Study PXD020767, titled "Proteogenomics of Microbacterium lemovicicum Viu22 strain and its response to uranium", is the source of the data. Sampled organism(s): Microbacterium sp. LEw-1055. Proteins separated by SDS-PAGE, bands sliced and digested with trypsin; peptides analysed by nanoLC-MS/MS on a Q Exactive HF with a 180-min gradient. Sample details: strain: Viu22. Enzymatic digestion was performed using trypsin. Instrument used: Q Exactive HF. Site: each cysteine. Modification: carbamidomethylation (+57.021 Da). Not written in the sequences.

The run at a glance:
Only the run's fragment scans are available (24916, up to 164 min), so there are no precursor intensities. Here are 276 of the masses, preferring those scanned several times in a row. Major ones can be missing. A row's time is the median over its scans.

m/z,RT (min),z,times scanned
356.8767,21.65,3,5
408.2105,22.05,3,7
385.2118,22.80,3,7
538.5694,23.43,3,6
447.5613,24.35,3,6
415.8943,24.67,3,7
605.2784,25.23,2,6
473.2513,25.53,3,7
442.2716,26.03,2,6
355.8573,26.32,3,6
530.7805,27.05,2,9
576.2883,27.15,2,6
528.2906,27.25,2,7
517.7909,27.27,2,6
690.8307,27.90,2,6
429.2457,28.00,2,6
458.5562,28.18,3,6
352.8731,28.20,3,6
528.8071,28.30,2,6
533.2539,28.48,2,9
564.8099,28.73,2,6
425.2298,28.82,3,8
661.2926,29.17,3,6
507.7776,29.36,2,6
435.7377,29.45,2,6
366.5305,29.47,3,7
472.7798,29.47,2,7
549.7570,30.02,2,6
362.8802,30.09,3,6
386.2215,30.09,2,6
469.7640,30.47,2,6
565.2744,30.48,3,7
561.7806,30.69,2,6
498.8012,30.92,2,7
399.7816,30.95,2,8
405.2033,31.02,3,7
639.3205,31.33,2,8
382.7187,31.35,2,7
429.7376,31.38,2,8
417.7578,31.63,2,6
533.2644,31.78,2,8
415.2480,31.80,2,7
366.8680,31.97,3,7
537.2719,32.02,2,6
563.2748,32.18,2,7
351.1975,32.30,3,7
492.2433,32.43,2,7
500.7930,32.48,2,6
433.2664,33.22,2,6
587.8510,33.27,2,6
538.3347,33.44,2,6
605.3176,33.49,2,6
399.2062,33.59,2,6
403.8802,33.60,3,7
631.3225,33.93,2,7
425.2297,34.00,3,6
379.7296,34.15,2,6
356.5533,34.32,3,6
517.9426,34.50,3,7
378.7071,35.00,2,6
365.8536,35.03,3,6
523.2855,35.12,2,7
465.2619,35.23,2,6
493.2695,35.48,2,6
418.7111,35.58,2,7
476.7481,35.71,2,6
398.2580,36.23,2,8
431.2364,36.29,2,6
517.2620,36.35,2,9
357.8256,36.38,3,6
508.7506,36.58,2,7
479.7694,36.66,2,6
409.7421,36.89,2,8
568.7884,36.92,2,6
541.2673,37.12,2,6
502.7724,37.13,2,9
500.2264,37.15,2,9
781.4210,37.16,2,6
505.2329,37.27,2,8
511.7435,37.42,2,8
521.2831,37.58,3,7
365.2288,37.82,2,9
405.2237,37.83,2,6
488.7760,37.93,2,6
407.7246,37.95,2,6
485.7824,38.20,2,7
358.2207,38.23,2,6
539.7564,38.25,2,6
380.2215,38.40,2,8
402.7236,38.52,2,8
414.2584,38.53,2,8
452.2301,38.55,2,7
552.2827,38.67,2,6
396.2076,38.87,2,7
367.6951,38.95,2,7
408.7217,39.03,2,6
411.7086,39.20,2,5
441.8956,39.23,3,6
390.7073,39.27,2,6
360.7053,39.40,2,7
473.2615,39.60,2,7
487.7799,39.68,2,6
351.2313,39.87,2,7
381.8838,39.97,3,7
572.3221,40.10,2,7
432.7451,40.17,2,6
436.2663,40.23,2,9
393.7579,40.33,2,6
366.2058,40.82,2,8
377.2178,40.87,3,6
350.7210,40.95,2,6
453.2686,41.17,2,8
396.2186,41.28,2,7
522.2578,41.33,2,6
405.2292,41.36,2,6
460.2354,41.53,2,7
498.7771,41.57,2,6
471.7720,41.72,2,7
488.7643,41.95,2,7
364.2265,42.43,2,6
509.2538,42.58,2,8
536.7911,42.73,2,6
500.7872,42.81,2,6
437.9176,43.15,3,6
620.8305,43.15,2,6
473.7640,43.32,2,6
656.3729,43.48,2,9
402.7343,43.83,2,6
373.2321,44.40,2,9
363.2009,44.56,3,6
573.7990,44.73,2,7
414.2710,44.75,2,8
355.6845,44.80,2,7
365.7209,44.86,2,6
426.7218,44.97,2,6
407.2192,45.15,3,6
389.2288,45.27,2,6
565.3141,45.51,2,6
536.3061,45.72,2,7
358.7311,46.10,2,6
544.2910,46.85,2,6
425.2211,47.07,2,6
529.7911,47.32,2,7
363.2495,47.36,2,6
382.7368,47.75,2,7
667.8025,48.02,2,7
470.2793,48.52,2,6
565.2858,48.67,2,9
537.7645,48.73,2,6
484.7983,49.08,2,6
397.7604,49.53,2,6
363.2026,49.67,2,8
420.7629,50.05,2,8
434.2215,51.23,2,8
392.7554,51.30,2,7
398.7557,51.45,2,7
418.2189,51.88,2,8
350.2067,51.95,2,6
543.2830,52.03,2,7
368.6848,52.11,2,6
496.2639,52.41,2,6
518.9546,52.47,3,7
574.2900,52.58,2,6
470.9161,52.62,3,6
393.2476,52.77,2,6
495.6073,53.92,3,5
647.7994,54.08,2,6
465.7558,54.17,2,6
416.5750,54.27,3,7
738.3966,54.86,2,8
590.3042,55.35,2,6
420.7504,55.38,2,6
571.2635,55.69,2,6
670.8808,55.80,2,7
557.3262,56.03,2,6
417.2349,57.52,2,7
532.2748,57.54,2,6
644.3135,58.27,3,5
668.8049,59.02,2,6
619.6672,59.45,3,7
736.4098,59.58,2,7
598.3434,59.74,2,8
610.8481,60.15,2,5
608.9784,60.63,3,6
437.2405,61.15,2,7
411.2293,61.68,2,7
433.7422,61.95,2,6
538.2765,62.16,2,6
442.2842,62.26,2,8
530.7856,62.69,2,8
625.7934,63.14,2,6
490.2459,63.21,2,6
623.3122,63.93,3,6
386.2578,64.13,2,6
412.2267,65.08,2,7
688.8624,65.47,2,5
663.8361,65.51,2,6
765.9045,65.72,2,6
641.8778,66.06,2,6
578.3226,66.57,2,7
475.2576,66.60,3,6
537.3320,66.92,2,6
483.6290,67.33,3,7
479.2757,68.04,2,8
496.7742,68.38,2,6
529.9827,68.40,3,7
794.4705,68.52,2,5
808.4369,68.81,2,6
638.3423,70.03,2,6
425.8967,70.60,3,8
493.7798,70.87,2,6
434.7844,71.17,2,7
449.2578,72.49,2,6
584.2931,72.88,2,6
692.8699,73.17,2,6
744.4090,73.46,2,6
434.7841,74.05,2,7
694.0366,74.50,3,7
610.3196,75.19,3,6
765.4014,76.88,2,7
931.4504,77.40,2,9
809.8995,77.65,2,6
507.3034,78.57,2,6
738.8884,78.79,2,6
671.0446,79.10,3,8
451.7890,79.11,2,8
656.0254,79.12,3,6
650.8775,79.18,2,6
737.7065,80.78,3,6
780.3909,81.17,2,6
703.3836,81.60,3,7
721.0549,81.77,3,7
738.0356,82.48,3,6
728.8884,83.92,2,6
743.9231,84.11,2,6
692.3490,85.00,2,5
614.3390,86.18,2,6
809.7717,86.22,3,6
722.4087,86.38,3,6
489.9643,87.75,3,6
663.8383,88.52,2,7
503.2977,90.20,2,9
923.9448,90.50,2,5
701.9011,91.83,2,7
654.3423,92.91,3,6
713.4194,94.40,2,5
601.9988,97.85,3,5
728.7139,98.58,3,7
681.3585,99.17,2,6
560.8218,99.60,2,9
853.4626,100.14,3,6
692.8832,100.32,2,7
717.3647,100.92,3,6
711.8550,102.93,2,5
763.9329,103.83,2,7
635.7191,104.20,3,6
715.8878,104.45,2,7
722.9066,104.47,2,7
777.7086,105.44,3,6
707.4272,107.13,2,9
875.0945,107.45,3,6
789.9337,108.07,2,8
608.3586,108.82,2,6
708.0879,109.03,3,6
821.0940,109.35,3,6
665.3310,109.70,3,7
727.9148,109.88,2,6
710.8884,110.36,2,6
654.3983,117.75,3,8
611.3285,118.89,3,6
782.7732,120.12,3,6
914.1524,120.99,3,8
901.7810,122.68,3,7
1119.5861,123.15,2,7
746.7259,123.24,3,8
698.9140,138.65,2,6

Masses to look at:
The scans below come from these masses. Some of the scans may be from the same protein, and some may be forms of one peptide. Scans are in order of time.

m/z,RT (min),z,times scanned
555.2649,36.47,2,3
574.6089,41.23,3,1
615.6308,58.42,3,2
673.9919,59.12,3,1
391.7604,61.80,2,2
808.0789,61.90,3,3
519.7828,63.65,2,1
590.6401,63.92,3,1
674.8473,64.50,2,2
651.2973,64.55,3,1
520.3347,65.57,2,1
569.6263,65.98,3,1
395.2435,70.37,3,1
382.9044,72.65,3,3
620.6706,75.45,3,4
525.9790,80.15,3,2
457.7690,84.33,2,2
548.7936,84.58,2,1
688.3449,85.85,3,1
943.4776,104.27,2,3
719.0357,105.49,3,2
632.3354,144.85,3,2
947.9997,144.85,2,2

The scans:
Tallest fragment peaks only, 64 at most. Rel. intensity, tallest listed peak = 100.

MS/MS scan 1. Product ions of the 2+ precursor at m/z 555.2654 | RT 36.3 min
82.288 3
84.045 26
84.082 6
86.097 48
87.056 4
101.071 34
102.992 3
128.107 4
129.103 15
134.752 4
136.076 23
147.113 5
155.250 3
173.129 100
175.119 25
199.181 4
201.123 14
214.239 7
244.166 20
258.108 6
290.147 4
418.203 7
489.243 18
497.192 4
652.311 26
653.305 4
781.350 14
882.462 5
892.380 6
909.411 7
Possible identities:
- SLQEYAQDR [0.99]
Peaks accounted for:
82.288 3 ?
84.045 26 immonium E-H2O
84.082 6 ?
86.097 48 immonium L/I
87.056 4 ?
101.071 34 immonium Q
102.992 3 ?
128.107 4 ?
129.103 15 ?
134.752 4 ?
136.076 23 immonium Y
147.113 5 ?
155.250 3 ?
173.129 100 a2
175.119 25 y1
199.181 4 ?
201.123 14 b2
214.239 7 ?
244.166 20 ?
258.108 6 int. QE
290.147 4 y2
418.203 7 y3
489.243 18 y4
497.192 4 ?
652.311 26 y5
653.305 4 ?
781.350 14 y6
882.462 5 ?
892.380 6 y7-NH3
909.411 7 y7

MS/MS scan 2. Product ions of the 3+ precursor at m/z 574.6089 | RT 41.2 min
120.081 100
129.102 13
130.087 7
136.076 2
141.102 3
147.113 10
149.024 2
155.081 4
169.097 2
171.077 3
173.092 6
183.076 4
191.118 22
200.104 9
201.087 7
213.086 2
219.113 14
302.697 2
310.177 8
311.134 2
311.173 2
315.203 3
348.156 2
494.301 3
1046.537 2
Possible identities:
- FAEAQETADQHAIYK [0.90]
Peaks accounted for:
120.081 100 immonium F
129.102 13 y1-H2O
130.087 7 y1-NH3
136.076 2 immonium Y
141.102 3 ?
147.113 10 y1
149.024 2 ?
155.081 4 int. TA-H2O
169.097 2 ?
171.077 3 ?
173.092 6 int. TA
183.076 4 int. AE-H2O
191.118 22 a2
200.104 9 int. AQ
201.087 7 int. AE
213.086 2 ?
219.113 14 b2
302.697 2 ?
310.177 8 y2
311.134 2 ?
311.173 2 ?
315.203 3 ?
348.156 2 b3
494.301 3 y4
1046.537 2 y9

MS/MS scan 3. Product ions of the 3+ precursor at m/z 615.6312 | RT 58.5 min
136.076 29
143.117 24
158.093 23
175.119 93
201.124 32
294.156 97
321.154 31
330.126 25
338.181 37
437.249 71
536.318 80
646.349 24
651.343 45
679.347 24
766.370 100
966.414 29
Possible identities:
- VGHVNATGDDLDDVVYR [0.99]
Peaks accounted for:
136.076 29 immonium Y
143.117 24 ?
158.093 23 y1-NH3
175.119 93 y1
201.124 32 ?
294.156 97 b3
321.154 31 y2-NH3
330.126 25 int. DDV
338.181 37 y2
437.249 71 y3
536.318 80 y4
646.349 24 ?
651.343 45 y5
679.347 24 b7
766.370 100 y6
966.414 29 b10

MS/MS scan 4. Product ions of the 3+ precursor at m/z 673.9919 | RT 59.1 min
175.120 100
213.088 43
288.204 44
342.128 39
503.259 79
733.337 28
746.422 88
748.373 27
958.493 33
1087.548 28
Possible identities:
- VRDLYVPDEAETEAAADR [0.90]
Peaks accounted for:
175.120 100 y1
213.088 43 int. PD
288.204 44 ?
342.128 39 int. PDE
503.259 79 y5
733.337 28 ?
746.422 88 b6
748.373 27 ?
958.493 33 ?
1087.548 28 b9

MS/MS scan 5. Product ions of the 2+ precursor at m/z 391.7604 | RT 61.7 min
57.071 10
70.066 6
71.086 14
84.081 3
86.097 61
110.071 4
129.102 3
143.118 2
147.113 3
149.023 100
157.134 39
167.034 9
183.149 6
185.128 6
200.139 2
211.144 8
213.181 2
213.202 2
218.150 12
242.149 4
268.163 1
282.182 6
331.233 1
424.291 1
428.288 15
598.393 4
Possible identities:
- ALGIPLAK [0.99]
Source protein: Carbamoyl phosphate synthase large chain (carB, A0A147F5A9, Microbacterium testaceum)
Peaks accounted for:
57.071 10 ?
70.066 6 immonium P
71.086 14 ?
84.081 3 immonium K-NH3
86.097 61 immonium L/I
110.071 4 ?
129.102 3 y1-H2O
143.118 2 ?
147.113 3 y1
149.023 100 ?
157.134 39 a2
167.034 9 ?
183.149 6 int. IP-CO
185.128 6 b2
200.139 2 y2-H2O
211.144 8 int. IP
213.181 2 ?
213.202 2 ?
218.150 12 y2
242.149 4 b3
268.163 1 int. GIP
282.182 6 int. PLA
331.233 1 y3
424.291 1 ?
428.288 15 y4
598.393 4 y6

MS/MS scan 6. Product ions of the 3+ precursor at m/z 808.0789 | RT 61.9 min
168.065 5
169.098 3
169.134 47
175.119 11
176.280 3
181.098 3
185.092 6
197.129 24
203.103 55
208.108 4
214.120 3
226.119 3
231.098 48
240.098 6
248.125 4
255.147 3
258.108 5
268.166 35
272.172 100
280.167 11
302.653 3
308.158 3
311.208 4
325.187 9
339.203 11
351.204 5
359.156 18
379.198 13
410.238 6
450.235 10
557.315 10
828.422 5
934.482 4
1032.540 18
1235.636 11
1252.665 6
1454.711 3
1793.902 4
Possible identities: not identified

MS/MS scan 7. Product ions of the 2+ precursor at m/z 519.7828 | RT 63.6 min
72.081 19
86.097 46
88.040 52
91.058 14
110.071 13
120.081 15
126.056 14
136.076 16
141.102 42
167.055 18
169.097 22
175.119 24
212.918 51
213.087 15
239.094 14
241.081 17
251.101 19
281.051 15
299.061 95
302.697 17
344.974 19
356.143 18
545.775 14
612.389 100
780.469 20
Possible identities:
- (ac)-TDPAPGAVLR [0.90]
Peaks accounted for:
72.081 19 immonium V
86.097 46 immonium L/I
88.040 52 immonium D
91.058 14 ?
110.071 13 ?
120.081 15 ?
126.056 14 ?
136.076 16 ?
141.102 42 ?
167.055 18 ?
169.097 22 ?
175.119 24 y1
212.918 51 ?
213.087 15 ?
239.094 14 ?
241.081 17 b2-H2O
251.101 19 ?
281.051 15 ?
299.061 95 ?
302.697 17 ?
344.974 19 ?
356.143 18 b3
545.775 14 ?
612.389 100 y6
780.469 20 y8

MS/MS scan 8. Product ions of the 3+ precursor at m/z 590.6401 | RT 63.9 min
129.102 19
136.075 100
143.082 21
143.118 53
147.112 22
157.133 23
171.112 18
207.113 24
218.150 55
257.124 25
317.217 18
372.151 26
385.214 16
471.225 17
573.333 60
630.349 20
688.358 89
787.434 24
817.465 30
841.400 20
Possible identities:
- LAEAQDAAAAAVDGGAAVAK [0.90]
Peaks accounted for:
129.102 19 y1-H2O
136.075 100 ?
143.082 21 int. AA
143.118 53 int. AV-CO
147.112 22 y1
157.133 23 a2
171.112 18 int. AV
207.113 24 ?
218.150 55 y2
257.124 25 int. GGAA
317.217 18 y3
372.151 26 ?
385.214 16 ?
471.225 17 ?
573.333 60 y7
630.349 20 ?
688.358 89 y8
787.434 24 y9
817.465 30 ?
841.400 20 b9

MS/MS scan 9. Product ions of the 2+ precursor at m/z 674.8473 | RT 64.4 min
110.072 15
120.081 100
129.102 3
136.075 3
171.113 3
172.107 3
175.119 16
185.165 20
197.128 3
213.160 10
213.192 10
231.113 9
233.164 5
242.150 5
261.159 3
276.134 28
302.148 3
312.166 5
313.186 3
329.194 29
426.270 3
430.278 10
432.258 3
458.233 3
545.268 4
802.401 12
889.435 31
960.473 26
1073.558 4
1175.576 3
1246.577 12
Possible identities:
- GAFLASGSLSEPGR [0.99]
Peaks accounted for:
110.072 15 ?
120.081 100 immonium F
129.102 3 ?
136.075 3 ?
171.113 3 ?
172.107 3 ?
175.119 16 y1
185.165 20 ?
197.128 3 ?
213.160 10 ?
213.192 10 ?
231.113 9 ?
233.164 5 int. FL-CO
242.150 5 ?
261.159 3 int. FL
276.134 28 b3
302.148 3 ?
312.166 5 y3-NH3
313.186 3 ?
329.194 29 y3
426.270 3 ?
430.278 10 ?
432.258 3 ?
458.233 3 y4
545.268 4 y5
802.401 12 y8
889.435 31 y9
960.473 26 y10
1073.558 4 y11
1175.576 3 ?
1246.577 12 ?

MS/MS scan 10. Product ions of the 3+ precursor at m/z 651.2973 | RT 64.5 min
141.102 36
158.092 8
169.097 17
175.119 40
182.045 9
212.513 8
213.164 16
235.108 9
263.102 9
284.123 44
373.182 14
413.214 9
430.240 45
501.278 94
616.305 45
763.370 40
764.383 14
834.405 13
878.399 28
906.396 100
Possible identities:
- SERPSSFDPADFDAPTGR [0.90]
Peaks accounted for:
141.102 36 int. PA-CO
158.092 8 y1-NH3
169.097 17 int. PA
175.119 40 y1
182.045 9 ?
212.513 8 ?
213.164 16 ?
235.108 9 int. SF
263.102 9 int. FD
284.123 44 int. DPA
373.182 14 b3
413.214 9 y4-NH3
430.240 45 y4
501.278 94 y5
616.305 45 y6
763.370 40 y7
764.383 14 ?
834.405 13 ?
878.399 28 y8
906.396 100 b8

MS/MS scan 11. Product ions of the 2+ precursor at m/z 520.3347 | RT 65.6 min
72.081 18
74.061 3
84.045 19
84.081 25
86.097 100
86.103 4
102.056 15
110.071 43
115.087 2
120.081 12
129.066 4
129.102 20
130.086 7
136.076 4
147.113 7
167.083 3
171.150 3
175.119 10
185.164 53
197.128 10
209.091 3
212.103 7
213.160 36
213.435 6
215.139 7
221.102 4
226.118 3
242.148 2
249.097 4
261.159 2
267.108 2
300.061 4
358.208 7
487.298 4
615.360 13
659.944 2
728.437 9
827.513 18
Possible identities:
- IVVLQQALR [0.99]
Source protein: Carbamoyl phosphate synthase large chain (carB, A0A147F5A9, Microbacterium testaceum)
Peaks accounted for:
72.081 18 immonium V
74.061 3 ?
84.045 19 immonium Q-NH3
84.081 25 ?
86.097 100 immonium L/I
86.103 4 ?
102.056 15 ?
110.071 43 ?
115.087 2 ?
120.081 12 ?
129.066 4 ?
129.102 20 ?
130.086 7 ?
136.076 4 ?
147.113 7 ?
167.083 3 ?
171.150 3 ?
175.119 10 y1
185.164 53 a2
197.128 10 ?
209.091 3 ?
212.103 7 ?
213.160 36 b2
213.435 6 ?
215.139 7 ?
221.102 4 ?
226.118 3 ?
242.148 2 int. LQ
249.097 4 ?
261.159 2 ?
267.108 2 ?
300.061 4 ?
358.208 7 ?
487.298 4 y4
615.360 13 y5
659.944 2 ?
728.437 9 y6
827.513 18 y7

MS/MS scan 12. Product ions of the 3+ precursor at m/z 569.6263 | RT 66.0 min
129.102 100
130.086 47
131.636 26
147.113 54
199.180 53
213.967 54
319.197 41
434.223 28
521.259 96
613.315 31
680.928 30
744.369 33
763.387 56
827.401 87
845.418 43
Possible identities:
- LLDRDMTVELSDTAK [0.99]
Peaks accounted for:
129.102 100 y1-H2O
130.086 47 y1-NH3
131.636 26 ?
147.113 54 y1
199.180 53 a2
213.967 54 ?
319.197 41 y3
434.223 28 y4
521.259 96 y5
613.315 31 ?
680.928 30 ?
744.369 33 b6
763.387 56 y7
827.401 87 b7-H2O
845.418 43 b7

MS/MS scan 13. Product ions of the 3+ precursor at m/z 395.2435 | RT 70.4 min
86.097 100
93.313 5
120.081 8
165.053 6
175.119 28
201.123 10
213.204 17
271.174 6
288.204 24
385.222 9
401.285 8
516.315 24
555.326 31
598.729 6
Possible identities:
- LRDIGIDIIR [0.99]
Source protein: Carbamoyl phosphate synthase large chain (carB, A0A147F5A9, Microbacterium testaceum)
Peaks accounted for:
86.097 100 immonium L/I
93.313 5 ?
120.081 8 ?
165.053 6 ?
175.119 28 y1
201.123 10 ?
213.204 17 ?
271.174 6 y2-NH3
288.204 24 y2
385.222 9 b3
401.285 8 y3
516.315 24 y4
555.326 31 b5
598.729 6 ?

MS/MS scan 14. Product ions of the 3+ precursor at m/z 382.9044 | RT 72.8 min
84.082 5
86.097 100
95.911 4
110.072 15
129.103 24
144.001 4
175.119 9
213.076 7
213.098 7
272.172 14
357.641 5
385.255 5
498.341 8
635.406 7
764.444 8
Possible identities:
- LGVIEHLLPR [0.99]
Source protein: Phosphoglycerate kinase (pgk, A0A2T7WLM4, Microbacterium testaceum)
Peaks accounted for:
84.082 5 ?
86.097 100 immonium L/I
95.911 4 ?
110.072 15 immonium H
129.103 24 ?
144.001 4 ?
175.119 9 y1
213.076 7 ?
213.098 7 ?
272.172 14 y2
357.641 5 ?
385.255 5 y3
498.341 8 y4
635.406 7 y5
764.444 8 y6

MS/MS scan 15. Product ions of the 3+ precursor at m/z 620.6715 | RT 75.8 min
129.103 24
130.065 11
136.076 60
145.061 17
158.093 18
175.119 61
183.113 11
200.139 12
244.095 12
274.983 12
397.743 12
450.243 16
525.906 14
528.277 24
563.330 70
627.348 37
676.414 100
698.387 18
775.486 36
Possible identities:
- KGDGAVVASGDQVLIQFR [0.90]
Peaks accounted for:
129.103 24 ?
130.065 11 ?
136.076 60 ?
145.061 17 int. SG
158.093 18 y1-NH3
175.119 61 y1
183.113 11 ?
200.139 12 ?
244.095 12 int. DQ
274.983 12 ?
397.743 12 ?
450.243 16 y3
525.906 14 ?
528.277 24 b6
563.330 70 y4
627.348 37 b7
676.414 100 y5
698.387 18 b8
775.486 36 y6

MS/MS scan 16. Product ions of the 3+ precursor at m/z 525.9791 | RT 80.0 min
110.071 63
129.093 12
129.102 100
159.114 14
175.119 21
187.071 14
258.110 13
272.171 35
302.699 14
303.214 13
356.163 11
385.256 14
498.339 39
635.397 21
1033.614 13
Against scan 14, the neutral mass is about 429.22 Da heavier. Shared peaks include that scan's y1, y2, y3, y4 and y5.
Possible identities:
- VSDKLGVIEHLLPR [0.90]
Source protein: Phosphoglycerate kinase (pgk, A0A2T7WLM4, Microbacterium testaceum)
Peaks accounted for:
110.071 63 immonium H
129.093 12 ?
129.102 100 ?
159.114 14 a2
175.119 21 y1
187.071 14 ?
258.110 13 ?
272.171 35 y2
302.699 14 ?
303.214 13 ?
356.163 11 ?
385.256 14 y3
498.339 39 y4
635.397 21 y5
1033.614 13 y9

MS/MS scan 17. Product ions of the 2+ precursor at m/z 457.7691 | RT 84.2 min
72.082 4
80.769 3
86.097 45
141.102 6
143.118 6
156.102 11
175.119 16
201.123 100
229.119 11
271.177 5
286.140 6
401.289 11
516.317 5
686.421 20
Against scan 13, this peptide measures about 269.19 Da lighter. Shared peaks include scan 13's y1, y3 and y4. Moved by the same mass: scan 13's b5 to 286.14 (b3 here).
Possible identities:
- DIGIDIIR [0.98]
Source protein: Carbamoyl phosphate synthase large chain (carB, A0A147F5A9, Microbacterium testaceum)
Peaks accounted for:
72.082 4 ?
80.769 3 ?
86.097 45 immonium L/I
141.102 6 ?
143.118 6 ?
156.102 11 ?
175.119 16 y1
201.123 100 a2
229.119 11 b2
271.177 5 y2-NH3
286.140 6 b3
401.289 11 y3
516.317 5 y4
686.421 20 y6

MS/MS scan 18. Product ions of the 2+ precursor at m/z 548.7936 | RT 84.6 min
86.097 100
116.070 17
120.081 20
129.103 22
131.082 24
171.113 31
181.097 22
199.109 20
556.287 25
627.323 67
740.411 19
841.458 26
Possible identities:
- SAPTLAFFSR [0.90]
Peaks accounted for:
86.097 100 immonium L/I
116.070 17 ?
120.081 20 immonium F
129.103 22 ?
131.082 24 a2
171.113 31 int. PT-CO
181.097 22 int. PT-H2O
199.109 20 int. PT
556.287 25 y4
627.323 67 y5
740.411 19 y6
841.458 26 y7

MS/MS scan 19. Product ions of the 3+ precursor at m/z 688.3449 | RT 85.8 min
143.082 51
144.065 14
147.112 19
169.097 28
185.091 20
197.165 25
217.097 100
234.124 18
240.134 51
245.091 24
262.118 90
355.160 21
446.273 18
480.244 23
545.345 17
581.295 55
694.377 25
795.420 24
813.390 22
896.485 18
Possible identities:
- FNFEKFPAADTTLTTTMK [0.90]
Source protein: Carbamoyl phosphate synthase large chain (carB, A0A147F5A9, Microbacterium testaceum)
Peaks accounted for:
143.082 51 int. AA
144.065 14 ?
147.112 19 y1
169.097 28 int. PA
185.091 20 ?
197.165 25 ?
217.097 100 ?
234.124 18 a2
240.134 51 int. PAA
245.091 24 b2-NH3
262.118 90 b2
355.160 21 int. PAAD
446.273 18 ?
480.244 23 y4
545.345 17 ?
581.295 55 y5
694.377 25 y6
795.420 24 y7
813.390 22 b6
896.485 18 y8

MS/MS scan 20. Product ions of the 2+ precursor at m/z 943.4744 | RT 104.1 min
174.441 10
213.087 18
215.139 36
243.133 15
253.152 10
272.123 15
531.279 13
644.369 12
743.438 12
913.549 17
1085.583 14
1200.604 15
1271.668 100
Possible identities:
- ETVDGLADGDVAVLENLR [0.90]
Peaks accounted for:
174.441 10 ?
213.087 18 b2-H2O
215.139 36 int. LE-CO
243.133 15 int. LE
253.152 10 ?
272.123 15 int. VDG
531.279 13 y4
644.369 12 y5
743.438 12 y6
913.549 17 y8
1085.583 14 y10
1200.604 15 y11
1271.668 100 y12

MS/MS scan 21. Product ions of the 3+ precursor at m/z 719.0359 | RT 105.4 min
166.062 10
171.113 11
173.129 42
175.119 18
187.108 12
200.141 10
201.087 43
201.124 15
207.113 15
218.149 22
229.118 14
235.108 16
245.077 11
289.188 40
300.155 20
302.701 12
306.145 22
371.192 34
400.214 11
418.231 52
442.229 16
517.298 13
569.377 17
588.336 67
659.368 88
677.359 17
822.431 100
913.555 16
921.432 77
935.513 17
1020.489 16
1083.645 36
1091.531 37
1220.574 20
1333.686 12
Possible identities:
- KTGQYVEDVAELYAAVEAAK [0.99]
Peaks accounted for:
166.062 10 ?
171.113 11 int. VA
173.129 42 ?
175.119 18 ?
187.108 12 ?
200.141 10 ?
201.087 43 int. AE
201.124 15 y2-NH3
207.113 15 int. YA-CO
218.149 22 y2
229.118 14 int. VE
235.108 16 int. YA
245.077 11 int. ED
289.188 40 y3
300.155 20 int. VAE
302.701 12 ?
306.145 22 int. YAA
371.192 34 int. AAVE
400.214 11 y4-H2O
418.231 52 y4
442.229 16 ?
517.298 13 y5
569.377 17 ?
588.336 67 y6
659.368 88 y7
677.359 17 b6
822.431 100 y8
913.555 16 ?
921.432 77 b8
935.513 17 y9
1020.489 16 b9
1083.645 36 ?
1091.531 37 b10
1220.574 20 b11
1333.686 12 b12

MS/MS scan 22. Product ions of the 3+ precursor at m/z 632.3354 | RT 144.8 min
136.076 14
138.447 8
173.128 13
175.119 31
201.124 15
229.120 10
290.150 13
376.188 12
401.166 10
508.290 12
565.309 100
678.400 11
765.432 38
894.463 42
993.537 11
Possible identities:
- AAFLDLGDVVESLGGLYR [0.90]
Peaks accounted for:
136.076 14 immonium Y
138.447 8 ?
173.128 13 int. SL-CO
175.119 31 y1
201.124 15 int. SL
229.120 10 int. LD
290.150 13 b3
376.188 12 int. FLD
401.166 10 int. DLGD
508.290 12 y4
565.309 100 y5
678.400 11 y6
765.432 38 y7
894.463 42 y8
993.537 11 y9

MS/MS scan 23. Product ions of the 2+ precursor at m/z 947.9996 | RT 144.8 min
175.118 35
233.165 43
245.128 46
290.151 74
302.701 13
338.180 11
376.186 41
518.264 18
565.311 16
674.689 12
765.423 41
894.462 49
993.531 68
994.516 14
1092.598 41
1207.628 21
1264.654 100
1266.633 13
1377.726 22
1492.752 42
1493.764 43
The same neutral mass as scan 22, at another charge and at about the same time. The peaks in common include that scan's b3, y1, y5, y7, y8 and y9.
Possible identities:
- AAFLDLGDVVESLGGLYR [0.99]
Peaks accounted for:
175.118 35 y1
233.165 43 ?
245.128 46 ?
290.151 74 b3
302.701 13 ?
338.180 11 y2
376.186 41 int. FLD
518.264 18 b5
565.311 16 y5
674.689 12 ?
765.423 41 y7
894.462 49 y8
993.531 68 y9
994.516 14 ?
1092.598 41 y10
1207.628 21 y11
1264.654 100 y12
1266.633 13 ?
1377.726 22 y13
1492.752 42 y14
1493.764 43 y14 isotope

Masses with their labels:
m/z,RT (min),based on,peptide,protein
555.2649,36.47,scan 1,SLQEYAQDR,-
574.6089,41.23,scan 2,FAEAQETADQHAIYK,-
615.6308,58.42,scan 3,VGHVNATGDDLDDVVYR,-
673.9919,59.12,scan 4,VRDLYVPDEAETEAAADR,-
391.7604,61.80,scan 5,ALGIPLAK,carB
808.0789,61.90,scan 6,not assigned,-
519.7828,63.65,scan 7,(ac)-TDPAPGAVLR,-
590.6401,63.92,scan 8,LAEAQDAAAAAVDGGAAVAK,-
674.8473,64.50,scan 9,GAFLASGSLSEPGR,-
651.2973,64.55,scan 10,SERPSSFDPADFDAPTGR,-
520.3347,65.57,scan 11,IVVLQQALR,carB
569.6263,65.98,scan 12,LLDRDMTVELSDTAK,-
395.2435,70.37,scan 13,LRDIGIDIIR,carB
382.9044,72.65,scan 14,LGVIEHLLPR,pgk
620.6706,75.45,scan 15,KGDGAVVASGDQVLIQFR,-
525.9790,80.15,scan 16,VSDKLGVIEHLLPR,pgk
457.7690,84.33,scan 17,DIGIDIIR,carB
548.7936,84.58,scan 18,SAPTLAFFSR,-
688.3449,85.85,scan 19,FNFEKFPAADTTLTTTMK,carB
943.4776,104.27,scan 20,ETVDGLADGDVAVLENLR,-
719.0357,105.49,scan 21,KTGQYVEDVAELYAAVEAAK,-
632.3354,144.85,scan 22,AAFLDLGDVVESLGGLYR,-
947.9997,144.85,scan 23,AAFLDLGDVVESLGGLYR,-

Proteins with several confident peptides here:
- Scans 5, 11, 13, 17 and 19: 5 peptides of Carbamoyl phosphate synthase large chain (carB, A0A147F5A9, Microbacterium testaceum). These scans cover residues 264-273, 361-378, 432-440 and 856-863 of its 1095 residues.
- Scans 14 and 16: 2 peptides of Phosphoglycerate kinase (pgk, A0A2T7WLM4, Microbacterium testaceum). These scans cover residues 203-216 of its 404 residues.